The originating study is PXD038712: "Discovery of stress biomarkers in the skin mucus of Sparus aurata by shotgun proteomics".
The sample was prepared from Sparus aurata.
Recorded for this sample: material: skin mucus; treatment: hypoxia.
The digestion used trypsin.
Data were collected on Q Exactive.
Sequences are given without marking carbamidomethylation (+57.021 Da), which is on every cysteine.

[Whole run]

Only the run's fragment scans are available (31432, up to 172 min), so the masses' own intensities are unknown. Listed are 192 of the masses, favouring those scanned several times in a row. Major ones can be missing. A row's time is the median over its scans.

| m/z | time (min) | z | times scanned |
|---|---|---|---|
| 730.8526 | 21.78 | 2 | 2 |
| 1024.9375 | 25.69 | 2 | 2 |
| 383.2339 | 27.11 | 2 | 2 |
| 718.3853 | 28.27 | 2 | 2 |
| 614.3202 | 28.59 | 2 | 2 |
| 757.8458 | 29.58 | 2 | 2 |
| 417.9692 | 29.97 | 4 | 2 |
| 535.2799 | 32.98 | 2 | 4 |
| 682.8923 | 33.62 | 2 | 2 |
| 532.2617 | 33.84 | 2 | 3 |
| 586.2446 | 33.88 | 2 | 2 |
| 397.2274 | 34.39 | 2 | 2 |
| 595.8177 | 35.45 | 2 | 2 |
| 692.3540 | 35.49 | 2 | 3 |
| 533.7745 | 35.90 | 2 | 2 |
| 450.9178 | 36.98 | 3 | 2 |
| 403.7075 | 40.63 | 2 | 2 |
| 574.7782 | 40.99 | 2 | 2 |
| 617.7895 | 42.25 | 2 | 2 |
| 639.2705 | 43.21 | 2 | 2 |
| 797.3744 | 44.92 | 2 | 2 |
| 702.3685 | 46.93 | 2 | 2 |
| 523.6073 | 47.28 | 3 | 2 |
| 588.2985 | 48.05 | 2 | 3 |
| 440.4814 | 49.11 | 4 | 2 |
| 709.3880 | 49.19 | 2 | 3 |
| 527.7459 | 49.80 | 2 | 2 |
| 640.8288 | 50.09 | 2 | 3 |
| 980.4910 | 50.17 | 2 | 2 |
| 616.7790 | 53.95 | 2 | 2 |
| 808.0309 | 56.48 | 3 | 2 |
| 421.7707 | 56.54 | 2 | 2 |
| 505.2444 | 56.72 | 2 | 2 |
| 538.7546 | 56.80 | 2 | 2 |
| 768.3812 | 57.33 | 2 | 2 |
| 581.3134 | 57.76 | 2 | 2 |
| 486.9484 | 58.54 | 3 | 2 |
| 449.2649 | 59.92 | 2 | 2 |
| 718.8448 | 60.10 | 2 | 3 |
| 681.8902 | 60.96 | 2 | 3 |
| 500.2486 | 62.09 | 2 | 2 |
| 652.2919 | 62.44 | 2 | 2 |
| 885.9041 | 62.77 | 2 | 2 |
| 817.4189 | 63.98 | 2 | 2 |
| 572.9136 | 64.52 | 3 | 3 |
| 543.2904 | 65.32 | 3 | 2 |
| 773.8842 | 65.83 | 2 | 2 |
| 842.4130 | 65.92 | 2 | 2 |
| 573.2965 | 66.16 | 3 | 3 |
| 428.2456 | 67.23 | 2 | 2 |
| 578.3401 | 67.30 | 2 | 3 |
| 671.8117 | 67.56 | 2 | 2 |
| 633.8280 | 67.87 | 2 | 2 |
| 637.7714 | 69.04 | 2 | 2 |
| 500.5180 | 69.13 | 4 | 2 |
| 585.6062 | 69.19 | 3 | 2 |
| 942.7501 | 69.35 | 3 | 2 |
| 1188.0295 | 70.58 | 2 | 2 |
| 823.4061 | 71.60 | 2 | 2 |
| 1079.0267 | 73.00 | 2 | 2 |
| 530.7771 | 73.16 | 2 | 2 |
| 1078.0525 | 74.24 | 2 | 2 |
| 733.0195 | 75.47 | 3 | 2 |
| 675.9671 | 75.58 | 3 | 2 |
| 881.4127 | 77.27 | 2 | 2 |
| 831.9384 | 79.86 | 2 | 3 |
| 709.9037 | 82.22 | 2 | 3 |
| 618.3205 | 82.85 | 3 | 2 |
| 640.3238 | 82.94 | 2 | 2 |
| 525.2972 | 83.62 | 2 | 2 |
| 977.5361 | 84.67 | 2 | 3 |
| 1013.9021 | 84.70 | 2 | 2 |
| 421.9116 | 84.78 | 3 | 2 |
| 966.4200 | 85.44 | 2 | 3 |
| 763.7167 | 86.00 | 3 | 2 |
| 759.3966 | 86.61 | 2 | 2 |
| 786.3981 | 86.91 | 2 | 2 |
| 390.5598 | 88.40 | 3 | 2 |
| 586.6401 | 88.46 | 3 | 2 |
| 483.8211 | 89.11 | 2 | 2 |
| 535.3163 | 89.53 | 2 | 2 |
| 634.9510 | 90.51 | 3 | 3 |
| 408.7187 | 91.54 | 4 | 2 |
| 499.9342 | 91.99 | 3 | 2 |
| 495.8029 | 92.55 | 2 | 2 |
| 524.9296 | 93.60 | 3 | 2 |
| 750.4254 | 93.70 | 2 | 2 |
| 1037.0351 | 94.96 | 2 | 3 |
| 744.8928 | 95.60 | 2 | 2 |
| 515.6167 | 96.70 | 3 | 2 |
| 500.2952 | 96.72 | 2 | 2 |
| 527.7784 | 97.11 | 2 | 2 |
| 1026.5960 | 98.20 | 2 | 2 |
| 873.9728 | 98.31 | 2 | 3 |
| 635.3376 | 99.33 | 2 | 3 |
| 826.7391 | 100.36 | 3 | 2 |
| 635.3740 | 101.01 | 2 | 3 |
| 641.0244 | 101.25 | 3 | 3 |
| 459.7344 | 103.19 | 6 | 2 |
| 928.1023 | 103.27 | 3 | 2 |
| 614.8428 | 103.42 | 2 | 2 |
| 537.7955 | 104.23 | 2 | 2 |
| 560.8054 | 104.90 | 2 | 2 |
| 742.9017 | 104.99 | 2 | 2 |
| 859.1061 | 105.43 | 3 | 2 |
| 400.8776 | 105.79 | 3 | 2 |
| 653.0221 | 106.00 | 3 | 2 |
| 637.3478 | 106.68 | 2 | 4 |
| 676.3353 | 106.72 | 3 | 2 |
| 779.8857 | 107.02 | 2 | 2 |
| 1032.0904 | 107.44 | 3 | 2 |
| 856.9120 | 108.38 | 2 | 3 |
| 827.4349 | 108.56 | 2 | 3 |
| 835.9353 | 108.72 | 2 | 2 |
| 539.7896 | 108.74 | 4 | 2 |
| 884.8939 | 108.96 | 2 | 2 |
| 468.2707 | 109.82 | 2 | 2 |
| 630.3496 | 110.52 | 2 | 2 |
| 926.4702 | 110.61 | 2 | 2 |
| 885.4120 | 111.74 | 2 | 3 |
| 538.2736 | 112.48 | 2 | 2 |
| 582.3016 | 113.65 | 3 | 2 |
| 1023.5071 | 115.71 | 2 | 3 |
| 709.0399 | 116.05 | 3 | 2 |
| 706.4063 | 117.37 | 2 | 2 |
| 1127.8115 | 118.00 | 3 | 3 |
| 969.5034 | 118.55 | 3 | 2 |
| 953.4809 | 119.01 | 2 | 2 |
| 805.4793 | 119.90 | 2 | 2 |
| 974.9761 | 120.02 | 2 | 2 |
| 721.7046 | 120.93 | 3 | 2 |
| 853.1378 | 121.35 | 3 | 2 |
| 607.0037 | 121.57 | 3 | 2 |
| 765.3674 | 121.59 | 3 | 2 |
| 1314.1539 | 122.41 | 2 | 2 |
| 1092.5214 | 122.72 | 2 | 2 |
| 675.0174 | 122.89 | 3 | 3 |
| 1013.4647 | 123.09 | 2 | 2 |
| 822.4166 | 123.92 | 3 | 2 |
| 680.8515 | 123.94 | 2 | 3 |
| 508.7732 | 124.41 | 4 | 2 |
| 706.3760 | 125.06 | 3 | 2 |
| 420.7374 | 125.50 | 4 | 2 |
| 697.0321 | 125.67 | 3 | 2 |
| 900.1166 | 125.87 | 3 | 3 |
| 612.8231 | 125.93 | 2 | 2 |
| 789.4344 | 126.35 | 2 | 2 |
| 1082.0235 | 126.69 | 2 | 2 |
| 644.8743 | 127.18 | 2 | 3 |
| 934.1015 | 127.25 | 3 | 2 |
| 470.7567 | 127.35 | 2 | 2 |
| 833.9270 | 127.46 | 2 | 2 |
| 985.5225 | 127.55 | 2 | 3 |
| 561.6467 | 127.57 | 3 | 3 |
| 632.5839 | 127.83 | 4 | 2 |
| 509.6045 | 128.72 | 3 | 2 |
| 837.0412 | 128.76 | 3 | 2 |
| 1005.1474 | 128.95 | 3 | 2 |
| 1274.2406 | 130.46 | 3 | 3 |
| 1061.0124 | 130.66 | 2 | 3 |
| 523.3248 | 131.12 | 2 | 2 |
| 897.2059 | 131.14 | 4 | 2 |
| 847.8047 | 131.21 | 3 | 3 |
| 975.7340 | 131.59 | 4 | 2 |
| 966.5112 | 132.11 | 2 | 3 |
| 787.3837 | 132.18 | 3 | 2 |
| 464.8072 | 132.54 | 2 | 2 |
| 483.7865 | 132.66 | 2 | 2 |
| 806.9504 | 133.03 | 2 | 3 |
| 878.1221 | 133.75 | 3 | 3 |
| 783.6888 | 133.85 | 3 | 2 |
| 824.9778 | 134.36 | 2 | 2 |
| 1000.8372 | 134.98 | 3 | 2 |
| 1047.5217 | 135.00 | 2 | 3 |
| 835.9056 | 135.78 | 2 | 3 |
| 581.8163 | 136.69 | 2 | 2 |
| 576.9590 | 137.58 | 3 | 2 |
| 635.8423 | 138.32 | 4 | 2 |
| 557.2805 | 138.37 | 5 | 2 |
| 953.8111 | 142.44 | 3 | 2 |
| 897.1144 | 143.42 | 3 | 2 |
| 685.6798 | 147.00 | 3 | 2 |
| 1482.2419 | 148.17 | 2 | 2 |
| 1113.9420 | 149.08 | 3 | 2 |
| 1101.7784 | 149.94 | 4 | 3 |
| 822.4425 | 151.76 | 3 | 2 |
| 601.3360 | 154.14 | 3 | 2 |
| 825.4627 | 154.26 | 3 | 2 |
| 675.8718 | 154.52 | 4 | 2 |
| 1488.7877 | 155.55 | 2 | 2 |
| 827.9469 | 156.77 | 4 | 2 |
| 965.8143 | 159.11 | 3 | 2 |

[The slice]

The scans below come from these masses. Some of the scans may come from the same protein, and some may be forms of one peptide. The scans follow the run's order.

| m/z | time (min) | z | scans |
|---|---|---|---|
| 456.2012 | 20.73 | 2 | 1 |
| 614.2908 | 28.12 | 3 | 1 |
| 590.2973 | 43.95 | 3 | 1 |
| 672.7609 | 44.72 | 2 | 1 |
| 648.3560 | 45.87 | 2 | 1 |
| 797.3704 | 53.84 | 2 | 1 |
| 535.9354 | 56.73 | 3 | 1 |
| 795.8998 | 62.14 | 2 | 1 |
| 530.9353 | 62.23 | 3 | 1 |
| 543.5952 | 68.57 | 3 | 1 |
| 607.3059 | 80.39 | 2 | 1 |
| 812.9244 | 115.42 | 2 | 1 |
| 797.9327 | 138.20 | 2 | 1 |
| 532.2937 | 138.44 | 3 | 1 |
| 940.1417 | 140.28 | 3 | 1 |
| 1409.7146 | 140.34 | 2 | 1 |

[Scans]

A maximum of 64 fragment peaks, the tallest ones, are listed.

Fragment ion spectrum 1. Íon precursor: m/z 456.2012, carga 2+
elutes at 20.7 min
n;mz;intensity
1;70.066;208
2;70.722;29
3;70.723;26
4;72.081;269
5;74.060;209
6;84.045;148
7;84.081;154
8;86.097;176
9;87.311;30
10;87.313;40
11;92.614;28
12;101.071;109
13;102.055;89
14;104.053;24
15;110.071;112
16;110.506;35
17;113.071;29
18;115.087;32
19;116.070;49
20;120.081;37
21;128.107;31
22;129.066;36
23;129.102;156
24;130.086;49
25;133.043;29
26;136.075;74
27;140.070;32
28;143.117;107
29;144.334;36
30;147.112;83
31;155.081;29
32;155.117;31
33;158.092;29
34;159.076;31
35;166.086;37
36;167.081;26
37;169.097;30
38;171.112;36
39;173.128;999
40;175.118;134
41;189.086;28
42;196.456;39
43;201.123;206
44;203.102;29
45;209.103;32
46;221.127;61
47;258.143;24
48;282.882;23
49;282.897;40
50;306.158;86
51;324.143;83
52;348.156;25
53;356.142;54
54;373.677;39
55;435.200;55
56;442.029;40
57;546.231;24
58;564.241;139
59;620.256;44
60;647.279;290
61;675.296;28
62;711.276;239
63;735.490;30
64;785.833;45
Peptide: TVM(ox)EEMR
Match confidence: almost certain, 99%
Source protein: Cysteine--tRNA ligase, cytoplasmic (CARS1, A0A671X7Q2)
Peak assignments: 72.081 -> imm(V); 74.060 -> a1; 84.045 -> imm(E-H2O); 102.055 -> imm(E); 104.053 -> imm(M); 158.092 -> y1-NH3; 173.128 -> a2; 175.118 -> y1; 201.123 -> b2; 306.158 -> y2; 324.143 -> y5-CH4SO++; 348.156 -> b3; 356.142 -> y5++; 435.200 -> y3; 546.231 -> y4-H2O; 564.241 -> y4; 647.279 -> y5-CH4SO; 711.276 -> y5

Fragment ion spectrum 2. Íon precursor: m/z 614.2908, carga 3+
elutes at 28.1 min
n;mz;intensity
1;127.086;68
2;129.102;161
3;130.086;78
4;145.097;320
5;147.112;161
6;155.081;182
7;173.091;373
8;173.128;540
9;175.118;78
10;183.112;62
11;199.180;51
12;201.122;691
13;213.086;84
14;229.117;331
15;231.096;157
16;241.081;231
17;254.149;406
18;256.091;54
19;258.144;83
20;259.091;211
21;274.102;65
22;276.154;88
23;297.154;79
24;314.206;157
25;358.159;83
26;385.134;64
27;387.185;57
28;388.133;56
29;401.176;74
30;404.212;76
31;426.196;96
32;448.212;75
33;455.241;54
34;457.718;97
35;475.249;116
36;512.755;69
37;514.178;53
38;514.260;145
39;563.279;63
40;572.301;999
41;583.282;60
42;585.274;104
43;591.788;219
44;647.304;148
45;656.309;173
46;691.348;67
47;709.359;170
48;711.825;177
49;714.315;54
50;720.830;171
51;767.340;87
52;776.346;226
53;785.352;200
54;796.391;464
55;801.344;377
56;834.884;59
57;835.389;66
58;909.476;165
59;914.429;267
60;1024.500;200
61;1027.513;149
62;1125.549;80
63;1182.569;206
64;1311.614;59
Peptide: ATVEEEGTDISHPAQEK
Match confidence: almost certain, 99%
Source protein: Uncharacterized protein (LOC115568978, A0A671UC62)
Peak assignments: 129.102 -> y1-H2O; 130.086 -> y1-NH3; 145.097 -> a2; 147.112 -> y1; 155.081 -> b2-H2O; 173.091 -> b2; 229.117 -> int(VE); 231.096 -> int(EE-CO); 241.081 -> int(EE-H2O); 254.149 -> b3-H2O; 256.091 -> int(GTD-H2O); 258.144 -> y2-H2O; 259.091 -> int(EE); 274.102 -> int(GTD); 276.154 -> y2; 297.154 -> int(PAQ); 358.159 -> int(VEE); 387.185 -> y3-NH3; 388.133 -> int(EEE); 404.212 -> y3; 426.196 -> int(PAQE); 455.241 -> y8++; 475.249 -> y4; 512.755 -> y9++; 563.279 -> y10++; 572.301 -> y5; 591.788 -> y11++; 647.304 -> y12-H2O++; 656.309 -> y12++; 691.348 -> y6-H2O; 709.359 -> y6; 711.825 -> y13-H2O++; 720.830 -> y13++; 776.346 -> y14-H2O++; 785.352 -> y14++; 796.391 -> y7; 834.884 -> y15++; 835.389 -> y15++ M+1; 909.476 -> y8; 1024.500 -> y9; 1125.549 -> y10; 1182.569 -> y11; 1311.614 -> y12
Probable co-eluting peptide: SIIISEHGTDR (2+), giving 175.118 -> y1; 201.122 -> b2; 314.206 -> b3; 448.212 -> y4; 585.274 -> y5; 714.315 -> y6; 801.344 -> y7; 914.429 -> y8; 1027.513 -> y9

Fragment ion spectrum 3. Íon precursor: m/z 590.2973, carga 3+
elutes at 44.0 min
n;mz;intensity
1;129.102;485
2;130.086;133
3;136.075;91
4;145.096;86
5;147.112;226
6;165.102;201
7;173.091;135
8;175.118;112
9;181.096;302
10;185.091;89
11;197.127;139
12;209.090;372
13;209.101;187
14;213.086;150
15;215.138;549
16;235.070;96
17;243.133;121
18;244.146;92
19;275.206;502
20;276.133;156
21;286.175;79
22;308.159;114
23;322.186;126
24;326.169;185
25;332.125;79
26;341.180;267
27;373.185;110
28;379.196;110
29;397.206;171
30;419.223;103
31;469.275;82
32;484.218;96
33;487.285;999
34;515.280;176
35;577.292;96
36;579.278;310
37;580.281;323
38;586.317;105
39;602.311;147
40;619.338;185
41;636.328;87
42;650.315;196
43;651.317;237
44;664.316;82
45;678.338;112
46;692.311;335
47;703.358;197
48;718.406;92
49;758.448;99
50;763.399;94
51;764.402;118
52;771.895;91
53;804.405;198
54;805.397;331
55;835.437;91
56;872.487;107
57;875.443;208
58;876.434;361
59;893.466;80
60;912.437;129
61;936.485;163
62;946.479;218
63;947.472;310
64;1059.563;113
Peptide: EPFQAHLAATTDPDKK
Match confidence: highly likely, 90%
Source protein: Cysteine--tRNA ligase, cytoplasmic (CARS1, A0A671X7Q2)
Peak assignments: 129.102 -> y1-H2O; 130.086 -> y1-NH3; 145.096 -> int(AT-CO); 147.112 -> y1; 173.091 -> int(AT); 185.091 -> int(DP-CO); 209.090 -> b2-H2O; 209.101 -> int(AH); 213.086 -> int(DP); 244.146 -> y4++; 275.206 -> y2; 276.133 -> int(FQ); 322.186 -> int(AHL); 341.180 -> int(PDK); 373.185 -> int(PFQ); 469.275 -> y4-H2O; 484.218 -> b4-H2O; 487.285 -> y4; 602.311 -> y5; 692.311 -> b6-H2O; 703.358 -> y6; 771.895 -> y14++; 804.405 -> y7; 805.397 -> b7-H2O; 875.443 -> y8; 876.434 -> b8-H2O; 946.479 -> y9; 947.472 -> b9-H2O; 1059.563 -> y10

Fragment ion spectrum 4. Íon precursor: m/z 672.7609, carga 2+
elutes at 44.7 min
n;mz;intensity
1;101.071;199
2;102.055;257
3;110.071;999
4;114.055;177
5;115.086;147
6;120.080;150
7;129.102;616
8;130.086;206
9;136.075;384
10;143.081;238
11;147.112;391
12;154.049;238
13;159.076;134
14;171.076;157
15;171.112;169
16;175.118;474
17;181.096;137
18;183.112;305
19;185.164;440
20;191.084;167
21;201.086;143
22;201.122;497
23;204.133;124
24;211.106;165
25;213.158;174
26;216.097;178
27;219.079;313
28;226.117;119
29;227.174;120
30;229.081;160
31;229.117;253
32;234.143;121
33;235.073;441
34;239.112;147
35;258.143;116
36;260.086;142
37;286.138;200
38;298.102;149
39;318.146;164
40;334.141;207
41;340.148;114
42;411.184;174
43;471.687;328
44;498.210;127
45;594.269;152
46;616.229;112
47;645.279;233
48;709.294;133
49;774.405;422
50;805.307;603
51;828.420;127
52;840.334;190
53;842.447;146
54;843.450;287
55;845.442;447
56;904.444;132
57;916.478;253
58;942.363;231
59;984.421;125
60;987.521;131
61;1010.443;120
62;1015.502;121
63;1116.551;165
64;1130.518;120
Peptide: (ac)-ADSSHCFYCR
Match confidence: almost certain, 99%
Source protein: Four and a half LIM domains protein 1 (FHL1, A0A671V6D3)
Peak assignments: 110.071 -> imm(H); 114.055 -> b1; 120.080 -> imm(F); 136.075 -> imm(Y); 175.118 -> y1; 201.086 -> a2; 229.081 -> b2; 298.102 -> b3-H2O; 471.687 -> y6++; 498.210 -> y3; 616.229 -> y9++; 645.279 -> y4; 805.307 -> y5; 942.363 -> y6
Probable co-eluting peptide: SM(ox)VAVMDSDSTGK (2+), giving 147.112 -> y1; 204.133 -> y2; 235.073 -> b2; 334.141 -> b3; 594.269 -> y6; 709.294 -> y7; 840.334 -> y8; 1010.443 -> y10

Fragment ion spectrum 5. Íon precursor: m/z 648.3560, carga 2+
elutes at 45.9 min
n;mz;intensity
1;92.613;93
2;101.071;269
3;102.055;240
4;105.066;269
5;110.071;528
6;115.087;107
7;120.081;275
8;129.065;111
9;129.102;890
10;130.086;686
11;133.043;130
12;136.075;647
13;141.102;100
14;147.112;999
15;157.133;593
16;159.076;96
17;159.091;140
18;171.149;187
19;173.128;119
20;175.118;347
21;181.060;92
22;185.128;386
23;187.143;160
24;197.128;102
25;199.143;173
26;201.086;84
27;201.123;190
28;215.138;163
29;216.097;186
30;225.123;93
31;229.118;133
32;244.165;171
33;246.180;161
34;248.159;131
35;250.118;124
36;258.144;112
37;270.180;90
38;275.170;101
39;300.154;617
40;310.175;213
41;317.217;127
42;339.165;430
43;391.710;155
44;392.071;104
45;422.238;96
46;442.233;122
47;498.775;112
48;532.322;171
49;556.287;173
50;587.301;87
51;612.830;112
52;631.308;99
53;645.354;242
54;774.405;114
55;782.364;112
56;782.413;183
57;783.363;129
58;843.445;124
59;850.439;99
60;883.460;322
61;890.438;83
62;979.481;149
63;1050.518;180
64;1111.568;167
Peptide: ALDLTHAQEAVK
Match confidence: highly likely, 90%
Source protein: Protein archease (ZBTB8OS, A0A671XGJ0)
Peak assignments: 101.071 -> imm(Q); 102.055 -> imm(E); 110.071 -> imm(H); 129.102 -> y1-H2O; 130.086 -> y1-NH3; 147.112 -> y1; 157.133 -> a2; 185.128 -> b2; 187.143 -> int(LT-CO); 197.128 -> int(LT-H2O); 201.086 -> int(EA); 201.123 -> int(LD-CO); 215.138 -> int(LT); 229.118 -> int(LD); 246.180 -> y2; 300.154 -> b3; 317.217 -> y3; 391.710 -> y7++; 442.233 -> y8++; 498.775 -> y9++; 556.287 -> y10++; 612.830 -> y11++; 645.354 -> y6; 782.413 -> y7; 850.439 -> b8; 883.460 -> y8; 979.481 -> b9; 1050.518 -> b10; 1111.568 -> y10

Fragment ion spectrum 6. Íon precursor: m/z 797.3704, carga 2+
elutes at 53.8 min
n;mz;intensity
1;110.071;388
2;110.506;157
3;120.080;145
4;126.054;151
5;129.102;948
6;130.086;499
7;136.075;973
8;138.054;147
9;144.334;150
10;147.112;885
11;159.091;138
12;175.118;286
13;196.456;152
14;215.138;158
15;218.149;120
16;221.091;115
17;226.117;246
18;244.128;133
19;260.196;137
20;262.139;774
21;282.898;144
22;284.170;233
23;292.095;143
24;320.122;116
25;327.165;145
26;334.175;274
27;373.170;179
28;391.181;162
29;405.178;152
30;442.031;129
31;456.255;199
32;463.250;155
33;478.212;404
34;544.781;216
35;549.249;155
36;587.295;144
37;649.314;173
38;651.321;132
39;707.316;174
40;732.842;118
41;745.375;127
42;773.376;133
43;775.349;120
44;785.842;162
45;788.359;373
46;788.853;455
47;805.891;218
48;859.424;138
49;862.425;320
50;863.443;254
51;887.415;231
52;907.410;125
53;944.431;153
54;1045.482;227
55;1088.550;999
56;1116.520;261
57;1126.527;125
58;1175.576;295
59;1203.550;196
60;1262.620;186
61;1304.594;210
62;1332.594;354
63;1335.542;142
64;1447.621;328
Peptide: RLGEMWNGTASEDK
Match confidence: almost certain, 99%
Source protein: High mobility group-T protein-like (LOC115594324, A0A671YGC2)
Peak assignments: 129.102 -> y1-H2O; 130.086 -> y1-NH3; 147.112 -> y1; 159.091 -> imm(W); 244.128 -> y2-H2O; 262.139 -> y2; 373.170 -> y3-H2O; 391.181 -> y3; 456.255 -> b4; 478.212 -> y4; 549.249 -> y5; 587.295 -> b5; 707.316 -> y7; 745.375 -> a6; 773.376 -> b6; 788.359 -> precursor-H2O++; 788.853 -> precursor-NH3++; 859.424 -> a7; 887.415 -> b7; 944.431 -> b8; 1045.482 -> b9; 1116.520 -> b10; 1203.550 -> b11; 1304.594 -> a12; 1332.594 -> b12; 1447.621 -> b13

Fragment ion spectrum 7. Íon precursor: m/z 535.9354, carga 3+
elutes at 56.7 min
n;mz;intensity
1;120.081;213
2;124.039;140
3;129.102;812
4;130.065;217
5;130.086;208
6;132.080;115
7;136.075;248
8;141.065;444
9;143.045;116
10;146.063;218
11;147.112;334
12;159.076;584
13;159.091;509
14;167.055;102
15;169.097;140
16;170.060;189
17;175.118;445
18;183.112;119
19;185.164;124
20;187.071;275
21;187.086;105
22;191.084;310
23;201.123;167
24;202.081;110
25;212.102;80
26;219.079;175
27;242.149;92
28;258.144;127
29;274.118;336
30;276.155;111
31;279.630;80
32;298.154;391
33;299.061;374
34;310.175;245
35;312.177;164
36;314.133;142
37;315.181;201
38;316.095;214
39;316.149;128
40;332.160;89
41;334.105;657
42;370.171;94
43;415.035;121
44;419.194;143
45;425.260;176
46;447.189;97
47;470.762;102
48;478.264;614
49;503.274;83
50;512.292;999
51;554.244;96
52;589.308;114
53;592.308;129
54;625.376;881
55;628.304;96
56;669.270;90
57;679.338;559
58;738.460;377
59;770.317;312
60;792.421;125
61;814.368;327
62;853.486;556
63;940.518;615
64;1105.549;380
Peptide: GEWKPSEISNPAYK
Match confidence: almost certain, 99%
Source protein: Calreticulin (CALR, A0A671VE88)
Peak assignments: 129.102 -> y1-H2O; 130.086 -> y1-NH3; 136.075 -> imm(Y); 147.112 -> y1; 159.076 -> a2; 159.091 -> imm(W); 187.071 -> b2; 310.175 -> y2; 314.133 -> int(PSE); 332.160 -> int(PAY); 370.171 -> int(SNPA); 478.264 -> y4; 592.308 -> y5; 679.338 -> y6; 792.421 -> y7; 814.368 -> b7; 1105.549 -> y10
Probable co-eluting peptide: MSDLLSIHR (2+), giving 175.118 -> y1; 219.079 -> b2; 312.177 -> y2; 334.105 -> b3; 425.260 -> y3; 447.189 -> b4; 512.292 -> y4; 625.376 -> y5; 738.460 -> y6; 853.486 -> y7; 940.518 -> y8

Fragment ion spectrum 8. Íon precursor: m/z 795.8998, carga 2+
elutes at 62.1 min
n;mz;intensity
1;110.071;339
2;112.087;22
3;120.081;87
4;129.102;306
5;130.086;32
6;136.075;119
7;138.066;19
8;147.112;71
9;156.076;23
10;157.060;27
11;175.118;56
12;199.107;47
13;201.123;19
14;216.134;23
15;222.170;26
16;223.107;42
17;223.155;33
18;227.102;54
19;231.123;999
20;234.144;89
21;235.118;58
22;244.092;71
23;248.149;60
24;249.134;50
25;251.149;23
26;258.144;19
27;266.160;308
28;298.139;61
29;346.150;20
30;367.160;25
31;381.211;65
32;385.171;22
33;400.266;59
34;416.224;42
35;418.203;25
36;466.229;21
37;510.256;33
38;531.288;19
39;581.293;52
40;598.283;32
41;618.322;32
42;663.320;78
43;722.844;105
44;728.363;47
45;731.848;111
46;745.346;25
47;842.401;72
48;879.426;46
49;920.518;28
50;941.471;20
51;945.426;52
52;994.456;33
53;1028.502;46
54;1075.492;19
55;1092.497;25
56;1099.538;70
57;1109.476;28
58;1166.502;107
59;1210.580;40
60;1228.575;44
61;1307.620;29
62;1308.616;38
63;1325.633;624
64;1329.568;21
Peptide: KHPEASVNFAEFSK
Match confidence: almost certain, 99%
Source protein: High mobility group-T protein-like (LOC115594324, A0A671YGC2)
Peak assignments: 110.071 -> imm(H); 120.081 -> imm(F); 129.102 -> y1-H2O; 130.086 -> y1-NH3; 147.112 -> y1; 199.107 -> int(PE-CO); 216.134 -> y2-H2O; 227.102 -> int(PE); 234.144 -> y2; 235.118 -> int(HP); 248.149 -> b2-H2O; 249.134 -> b2-NH3; 258.144 -> int(ASV); 266.160 -> b2; 298.139 -> int(PEA); 381.211 -> y3; 385.171 -> int(PEAS); 510.256 -> y4; 581.293 -> y5; 598.283 -> int(PEASVN); 663.320 -> y12++; 722.844 -> b13++; 728.363 -> y6; 731.848 -> y13++; 842.401 -> y7; 941.471 -> y8; 1028.502 -> y9; 1099.538 -> y10; 1210.580 -> b11; 1228.575 -> y11; 1307.620 -> y12-H2O; 1308.616 -> y12-NH3; 1325.633 -> y12

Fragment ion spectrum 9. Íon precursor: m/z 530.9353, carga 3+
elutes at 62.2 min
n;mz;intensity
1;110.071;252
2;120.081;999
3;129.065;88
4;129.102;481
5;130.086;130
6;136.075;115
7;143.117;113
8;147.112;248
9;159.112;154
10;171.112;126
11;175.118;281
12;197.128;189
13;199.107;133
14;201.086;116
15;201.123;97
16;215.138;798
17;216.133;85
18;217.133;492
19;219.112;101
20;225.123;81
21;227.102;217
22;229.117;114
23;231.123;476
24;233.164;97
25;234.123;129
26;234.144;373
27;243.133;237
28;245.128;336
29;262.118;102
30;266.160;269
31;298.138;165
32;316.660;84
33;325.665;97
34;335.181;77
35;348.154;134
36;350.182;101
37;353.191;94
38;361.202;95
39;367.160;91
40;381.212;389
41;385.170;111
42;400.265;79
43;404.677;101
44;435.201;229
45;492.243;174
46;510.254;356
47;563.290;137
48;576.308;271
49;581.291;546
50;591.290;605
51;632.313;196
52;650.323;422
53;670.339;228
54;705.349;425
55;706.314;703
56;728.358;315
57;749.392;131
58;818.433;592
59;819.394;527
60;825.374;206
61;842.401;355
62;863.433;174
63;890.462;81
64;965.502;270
The same neutral mass as scan 8, at another charge and at about the same time. The peaks in common include that scan's b2, y1, y2, y3, y4, y5, y6 and y7.
Peptide: KHPEASVNFAEFSK
Match confidence: almost certain, 99%
Source protein: High mobility group-T protein-like (LOC115594324, A0A671YGC2)
Peak assignments: 110.071 -> imm(H); 120.081 -> imm(F); 129.102 -> y1-H2O; 130.086 -> y1-NH3; 147.112 -> y1; 216.133 -> y2-H2O; 234.144 -> y2; 266.160 -> b2; 298.138 -> int(PEA); 316.660 -> b6-H2O++; 325.665 -> b6++; 348.154 -> int(FAE); 381.212 -> y3; 385.170 -> int(PEAS); 492.243 -> y4-H2O; 510.254 -> y4; 563.290 -> b5; 581.291 -> y5; 632.313 -> b6-H2O; 650.323 -> b6; 728.358 -> y6; 749.392 -> b7; 825.374 -> y7-NH3; 842.401 -> y7; 863.433 -> b8

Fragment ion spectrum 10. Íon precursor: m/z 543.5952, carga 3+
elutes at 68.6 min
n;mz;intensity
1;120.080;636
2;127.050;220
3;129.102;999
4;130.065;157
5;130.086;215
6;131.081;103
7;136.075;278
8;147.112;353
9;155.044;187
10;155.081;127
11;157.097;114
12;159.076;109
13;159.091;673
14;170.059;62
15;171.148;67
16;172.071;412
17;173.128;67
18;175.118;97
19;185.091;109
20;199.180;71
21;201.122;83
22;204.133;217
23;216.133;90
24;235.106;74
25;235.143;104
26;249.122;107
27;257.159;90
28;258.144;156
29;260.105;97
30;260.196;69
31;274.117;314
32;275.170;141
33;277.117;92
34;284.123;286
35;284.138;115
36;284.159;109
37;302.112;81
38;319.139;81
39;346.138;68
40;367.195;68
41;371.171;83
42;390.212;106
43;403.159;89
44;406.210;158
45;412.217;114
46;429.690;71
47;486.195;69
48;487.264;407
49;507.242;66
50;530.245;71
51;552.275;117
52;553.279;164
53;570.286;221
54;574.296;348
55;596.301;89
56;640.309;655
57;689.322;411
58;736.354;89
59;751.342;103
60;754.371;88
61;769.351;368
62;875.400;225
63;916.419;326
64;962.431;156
Peptide: ASKPGEPSWDSPWGK
Match confidence: almost certain, 99%
Source protein: Cysteine--tRNA ligase, cytoplasmic (CARS1, A0A671X7Q2)
Peak assignments: 129.102 -> y1-H2O; 130.086 -> y1-NH3; 131.081 -> a2; 147.112 -> y1; 159.076 -> b2; 159.091 -> imm(W); 204.133 -> y2; 284.123 -> int(PGE); 367.195 -> b4-NH3; 371.171 -> int(PSW); 390.212 -> y3; 412.217 -> int(KPGE); 429.690 -> y7-NH3++; 486.195 -> int(PSWD); 487.264 -> y4; 530.245 -> y9++; 552.275 -> b6-H2O; 570.286 -> b6; 574.296 -> y5; 689.322 -> y6; 736.354 -> b8-H2O; 754.371 -> b8; 875.400 -> y7; 962.431 -> y8

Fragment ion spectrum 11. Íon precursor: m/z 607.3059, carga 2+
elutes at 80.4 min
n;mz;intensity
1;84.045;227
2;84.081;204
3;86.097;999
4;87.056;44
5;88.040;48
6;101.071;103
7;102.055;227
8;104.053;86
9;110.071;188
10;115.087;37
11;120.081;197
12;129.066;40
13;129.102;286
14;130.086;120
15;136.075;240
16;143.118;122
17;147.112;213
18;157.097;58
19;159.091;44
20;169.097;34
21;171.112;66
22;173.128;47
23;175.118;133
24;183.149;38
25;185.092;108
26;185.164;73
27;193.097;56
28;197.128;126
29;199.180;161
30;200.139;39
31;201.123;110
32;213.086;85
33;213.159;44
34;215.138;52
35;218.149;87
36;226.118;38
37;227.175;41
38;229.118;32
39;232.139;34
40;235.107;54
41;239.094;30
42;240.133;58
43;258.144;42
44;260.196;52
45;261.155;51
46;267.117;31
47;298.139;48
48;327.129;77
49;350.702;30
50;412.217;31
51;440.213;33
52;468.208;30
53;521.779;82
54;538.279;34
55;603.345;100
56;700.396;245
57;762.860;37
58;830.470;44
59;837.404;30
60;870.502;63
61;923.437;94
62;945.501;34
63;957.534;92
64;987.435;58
Peptide: LLSNM(ox)MLGYR
Match confidence: less likely, 30%
Other contenders: LLSNMM(ox)LGYR (less likely, 30%)
Source protein: Proteasome subunit beta (PSMB8, A0A671XE65), if the peptide is right
Peak assignments (best match): 86.097 -> imm(L/I); 87.056 -> imm(N); 104.053 -> imm(M); 136.075 -> imm(Y); 175.118 -> y1; 199.180 -> a2; 227.175 -> b2; 923.437 -> y8-CH4SO; 987.435 -> y8

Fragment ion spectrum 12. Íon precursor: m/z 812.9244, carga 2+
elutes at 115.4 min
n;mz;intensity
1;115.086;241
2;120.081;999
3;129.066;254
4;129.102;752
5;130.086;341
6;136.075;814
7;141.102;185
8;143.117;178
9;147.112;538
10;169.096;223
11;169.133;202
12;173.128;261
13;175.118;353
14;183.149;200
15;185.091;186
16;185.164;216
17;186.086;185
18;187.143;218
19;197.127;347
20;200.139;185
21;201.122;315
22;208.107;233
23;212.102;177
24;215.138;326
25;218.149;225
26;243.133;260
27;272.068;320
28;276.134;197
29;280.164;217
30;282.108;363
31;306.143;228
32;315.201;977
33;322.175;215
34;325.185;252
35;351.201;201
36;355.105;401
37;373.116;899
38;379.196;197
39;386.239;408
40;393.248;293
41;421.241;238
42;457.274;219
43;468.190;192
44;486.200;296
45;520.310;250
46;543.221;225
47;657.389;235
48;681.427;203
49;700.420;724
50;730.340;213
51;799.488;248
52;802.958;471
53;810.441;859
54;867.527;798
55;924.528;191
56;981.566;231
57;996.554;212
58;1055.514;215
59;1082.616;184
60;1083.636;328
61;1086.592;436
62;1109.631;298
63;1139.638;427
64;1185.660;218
Peptide: ETLLSLLPFFCER
Match confidence: less likely, 20%
Other contenders: QIGKGRYGEVWM(ox)GK (less likely, 15%)
Source protein: Sorting nexin 29 (SNX29, A0A671V3C5), if the peptide is right
Peak assignments (best match): 120.081 -> imm(F); 175.118 -> y1; 457.274 -> b4; 657.389 -> b6; 867.527 -> b8

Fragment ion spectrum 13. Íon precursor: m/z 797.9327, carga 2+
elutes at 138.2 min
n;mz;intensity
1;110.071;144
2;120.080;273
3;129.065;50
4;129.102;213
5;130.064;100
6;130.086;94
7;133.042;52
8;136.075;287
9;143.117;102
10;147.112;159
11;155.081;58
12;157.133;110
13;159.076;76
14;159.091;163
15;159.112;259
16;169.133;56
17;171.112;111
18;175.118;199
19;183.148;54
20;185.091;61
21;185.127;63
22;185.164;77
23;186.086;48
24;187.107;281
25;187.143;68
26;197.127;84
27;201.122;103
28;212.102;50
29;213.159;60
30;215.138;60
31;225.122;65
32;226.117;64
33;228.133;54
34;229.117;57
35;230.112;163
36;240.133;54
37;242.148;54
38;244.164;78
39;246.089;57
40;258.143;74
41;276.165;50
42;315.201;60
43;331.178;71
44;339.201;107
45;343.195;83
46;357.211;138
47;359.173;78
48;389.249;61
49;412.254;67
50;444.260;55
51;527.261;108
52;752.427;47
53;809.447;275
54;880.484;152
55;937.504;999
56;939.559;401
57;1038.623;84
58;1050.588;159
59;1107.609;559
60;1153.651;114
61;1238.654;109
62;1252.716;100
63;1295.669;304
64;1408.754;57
Peptide: SVIGMGIGAGSYILTR
Match confidence: almost certain, 99%
Source protein: N-myc downstream regulated 1a (NDRG1, A0A671YEM3)
Peak assignments: 129.065 -> int(GA); 136.075 -> imm(Y); 143.117 -> int(IG-CO); 159.112 -> a2; 171.112 -> int(IG); 175.118 -> y1; 185.164 -> int(VI-CO); 186.086 -> int(GAG); 187.107 -> b2; 187.143 -> int(LT-CO); 197.127 -> int(LT-H2O); 213.159 -> int(VI); 215.138 -> int(LT); 228.133 -> int(GIG); 242.148 -> int(IGA); 246.089 -> int(GMG); 276.165 -> y2; 339.201 -> b4-H2O; 357.211 -> b4; 359.173 -> int(IGMG); 389.249 -> y3; 527.261 -> b6-H2O; 752.427 -> y6; 809.447 -> y7; 880.484 -> y8; 937.504 -> y9; 1050.588 -> y10; 1107.609 -> y11; 1238.654 -> y12; 1295.669 -> y13; 1408.754 -> y14

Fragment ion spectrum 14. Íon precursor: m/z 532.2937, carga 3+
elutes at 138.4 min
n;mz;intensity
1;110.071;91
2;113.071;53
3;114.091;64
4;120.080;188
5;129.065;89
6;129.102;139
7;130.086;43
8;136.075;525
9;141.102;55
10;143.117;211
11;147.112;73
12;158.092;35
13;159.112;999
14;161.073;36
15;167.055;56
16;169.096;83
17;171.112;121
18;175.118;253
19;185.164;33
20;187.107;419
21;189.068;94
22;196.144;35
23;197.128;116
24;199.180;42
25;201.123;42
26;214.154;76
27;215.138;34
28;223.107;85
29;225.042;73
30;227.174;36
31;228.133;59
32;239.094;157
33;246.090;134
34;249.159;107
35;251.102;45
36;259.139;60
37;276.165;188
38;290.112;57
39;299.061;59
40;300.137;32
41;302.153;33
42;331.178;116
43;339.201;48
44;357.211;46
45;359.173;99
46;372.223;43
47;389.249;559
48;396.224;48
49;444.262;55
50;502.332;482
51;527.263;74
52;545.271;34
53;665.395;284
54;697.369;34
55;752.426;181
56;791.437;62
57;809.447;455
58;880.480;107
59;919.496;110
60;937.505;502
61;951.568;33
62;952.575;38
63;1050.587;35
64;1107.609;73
Same neutral mass as scan 13, in a different charge state and at about the same time. The peaks in common include scan 13's y2, y3, y6, y7, y8, y9, y10 and y11.
Peptide: SVIGMGIGAGSYILTR
Match confidence: almost certain, 99%
Source protein: N-myc downstream regulated 1a (NDRG1, A0A671YEM3)
Peak assignments: 129.065 -> int(GA); 136.075 -> imm(Y); 143.117 -> int(IG-CO); 158.092 -> y1-NH3; 159.112 -> a2; 161.073 -> int(GM-CO); 169.096 -> b2-H2O; 171.112 -> int(IG); 175.118 -> y1; 187.107 -> b2; 189.068 -> int(GM); 197.128 -> int(LT-H2O); 199.180 -> int(IL-CO); 215.138 -> int(LT); 223.107 -> int(SY-CO); 227.174 -> int(IL); 228.133 -> int(GIG); 246.090 -> int(GMG); 251.102 -> int(SY); 259.139 -> y2-NH3; 276.165 -> y2; 302.153 -> int(IGM); 339.201 -> b4-H2O; 357.211 -> b4; 359.173 -> int(IGMG); 372.223 -> y3-NH3; 389.249 -> y3; 396.224 -> y7-H2O++; 502.332 -> y4; 527.263 -> b6-H2O; 545.271 -> b6; 665.395 -> y5; 697.369 -> b8-H2O; 752.426 -> y6; 791.437 -> y7-H2O; 809.447 -> y7; 880.480 -> y8; 919.496 -> y9-H2O; 937.505 -> y9; 1050.587 -> y10; 1107.609 -> y11

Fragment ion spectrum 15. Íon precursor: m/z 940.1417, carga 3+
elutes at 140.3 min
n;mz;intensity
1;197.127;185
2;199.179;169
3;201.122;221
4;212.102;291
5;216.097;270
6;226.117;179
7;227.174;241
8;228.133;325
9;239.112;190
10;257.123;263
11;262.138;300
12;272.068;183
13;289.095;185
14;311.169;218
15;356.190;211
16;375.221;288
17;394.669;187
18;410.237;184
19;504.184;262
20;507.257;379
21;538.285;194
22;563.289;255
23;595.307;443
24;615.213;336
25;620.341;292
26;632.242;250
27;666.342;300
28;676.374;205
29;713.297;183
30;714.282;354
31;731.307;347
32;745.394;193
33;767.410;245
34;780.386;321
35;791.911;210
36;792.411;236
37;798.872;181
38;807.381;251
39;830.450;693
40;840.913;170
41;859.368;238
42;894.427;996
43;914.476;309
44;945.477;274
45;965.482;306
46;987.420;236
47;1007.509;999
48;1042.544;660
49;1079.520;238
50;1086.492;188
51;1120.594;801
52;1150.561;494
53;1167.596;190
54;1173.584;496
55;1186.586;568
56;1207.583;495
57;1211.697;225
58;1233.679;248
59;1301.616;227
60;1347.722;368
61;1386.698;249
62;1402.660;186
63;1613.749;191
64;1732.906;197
Peptide: QCSQQVGAQVGTGGLNLLINNAGYLDK
Match confidence: almost certain, 99%
Source protein: a variant or close relative of C-factor-like (LOC115575889, A0A671YXM1)
Peak assignments: 199.179 -> int(LL-CO); 216.097 -> int(SQ); 227.174 -> int(LL); 228.133 -> int(QV); 257.123 -> int(QQ); 262.138 -> y2; 272.068 -> b2-NH3; 289.095 -> b2; 356.190 -> int(QQV); 375.221 -> y3; 504.184 -> b4; 538.285 -> y4; 595.307 -> y5; 615.213 -> b5-NH3; 632.242 -> b5; 666.342 -> y6; 713.297 -> b6-H2O; 714.282 -> b6-NH3; 731.307 -> b6; 780.386 -> y7; 859.368 -> b8; 894.427 -> y8; 987.420 -> b9; 1007.509 -> y9; 1086.492 -> b10; 1120.594 -> y10; 1233.679 -> y11; 1347.722 -> y12; 1732.906 -> y17

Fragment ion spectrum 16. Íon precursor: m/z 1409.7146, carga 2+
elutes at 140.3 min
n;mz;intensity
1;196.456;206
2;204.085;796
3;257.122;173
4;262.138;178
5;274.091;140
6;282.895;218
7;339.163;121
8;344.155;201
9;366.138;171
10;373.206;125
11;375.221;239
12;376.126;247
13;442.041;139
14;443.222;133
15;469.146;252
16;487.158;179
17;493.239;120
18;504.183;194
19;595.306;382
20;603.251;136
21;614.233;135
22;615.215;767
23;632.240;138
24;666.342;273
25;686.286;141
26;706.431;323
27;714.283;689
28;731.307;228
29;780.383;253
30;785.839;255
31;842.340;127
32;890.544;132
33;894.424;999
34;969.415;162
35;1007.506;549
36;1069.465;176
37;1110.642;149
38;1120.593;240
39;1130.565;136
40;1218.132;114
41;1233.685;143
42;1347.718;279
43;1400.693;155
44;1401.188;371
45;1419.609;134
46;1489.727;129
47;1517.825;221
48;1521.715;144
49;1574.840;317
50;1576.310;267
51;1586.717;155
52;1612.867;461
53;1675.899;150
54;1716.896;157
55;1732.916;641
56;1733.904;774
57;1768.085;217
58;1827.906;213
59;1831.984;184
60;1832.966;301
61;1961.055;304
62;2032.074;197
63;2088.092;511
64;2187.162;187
Same neutral mass as scan 15, at another charge and at about the same time. Shared peaks include scan 15's y6, y7, y8, y9, y10, y11, y12 and y17.
Peptide: QCSQQVGAQVGTGGLNLLINNAGYLDK
Match confidence: almost certain, 99%
Source protein: a variant or close relative of C-factor-like (LOC115575889, A0A671YXM1)
Peak assignments: 257.122 -> int(QQ); 262.138 -> y2; 344.155 -> int(SQQ); 375.221 -> y3; 376.126 -> b3; 443.222 -> int(SQQV); 487.158 -> b4-NH3; 504.183 -> b4; 595.306 -> y5; 614.233 -> b5-H2O; 615.215 -> b5-NH3; 632.240 -> b5; 666.342 -> y6; 714.283 -> b6-NH3; 731.307 -> b6; 780.383 -> y7; 842.340 -> b8-NH3; 894.424 -> y8; 969.415 -> b9-H2O; 1007.506 -> y9; 1069.465 -> b10-NH3; 1120.593 -> y10; 1233.685 -> y11; 1347.718 -> y12; 1400.693 -> precursor-H2O++; 1401.188 -> precursor-NH3++; 1517.825 -> y14; 1574.840 -> y15; 1675.899 -> y16; 1732.916 -> y17; 1831.984 -> y18; 2088.092 -> y21; 2187.162 -> y22

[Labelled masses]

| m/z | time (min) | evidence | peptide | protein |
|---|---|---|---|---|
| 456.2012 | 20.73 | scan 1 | TVM(ox)EEMR | CARS1 |
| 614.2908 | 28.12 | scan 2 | ATVEEEGTDISHPAQEK | Uncharacterized protein (A0A671UC62) |
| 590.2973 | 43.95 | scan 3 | EPFQAHLAATTDPDKK | CARS1 |
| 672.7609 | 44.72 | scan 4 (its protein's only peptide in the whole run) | (ac)-ADSSHCFYCR | FHL1 (rests on one peptide) |
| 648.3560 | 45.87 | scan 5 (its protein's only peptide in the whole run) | ALDLTHAQEAVK | ZBTB8OS (rests on one peptide) |
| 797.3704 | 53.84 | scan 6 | RLGEMWNGTASEDK | High mobility group-T protein-like (A0A671YGC2) |
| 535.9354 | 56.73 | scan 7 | GEWKPSEISNPAYK | CALR |
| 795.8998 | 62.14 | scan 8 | KHPEASVNFAEFSK | High mobility group-T protein-like (A0A671YGC2) |
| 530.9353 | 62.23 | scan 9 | KHPEASVNFAEFSK | High mobility group-T protein-like (A0A671YGC2) |
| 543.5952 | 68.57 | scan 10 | ASKPGEPSWDSPWGK | CARS1 |
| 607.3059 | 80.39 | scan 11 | LLSNM(ox)MLGYR (only a guess) | PSMB8, if the peptide is right |
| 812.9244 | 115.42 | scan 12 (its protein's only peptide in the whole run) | ETLLSLLPFFCER (only a guess) | SNX29, if the peptide is right (rests on one peptide) |
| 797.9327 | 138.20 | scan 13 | SVIGMGIGAGSYILTR | NDRG1 |
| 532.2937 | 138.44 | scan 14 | SVIGMGIGAGSYILTR | NDRG1 |
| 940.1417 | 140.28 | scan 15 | QCSQQVGAQVGTGGLNLLINNAGYLDK | a variant or close relative of C-factor-like (A0A671YXM1) |
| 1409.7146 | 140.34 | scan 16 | QCSQQVGAQVGTGGLNLLINNAGYLDK | a variant or close relative of C-factor-like (A0A671YXM1) |

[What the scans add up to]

- Scans 1, 3 and 10: 3 peptides of Cysteine--tRNA ligase, cytoplasmic (CARS1, A0A671X7Q2). These scans cover residues 221-236, 412-426 and 600-606 of its 832 residues.
- Scans 6, 8 and 9: 2 peptides of High mobility group-T protein-like (LOC115594324, A0A671YGC2). These scans cover residues 29-42 and 127-140 of its 206 residues.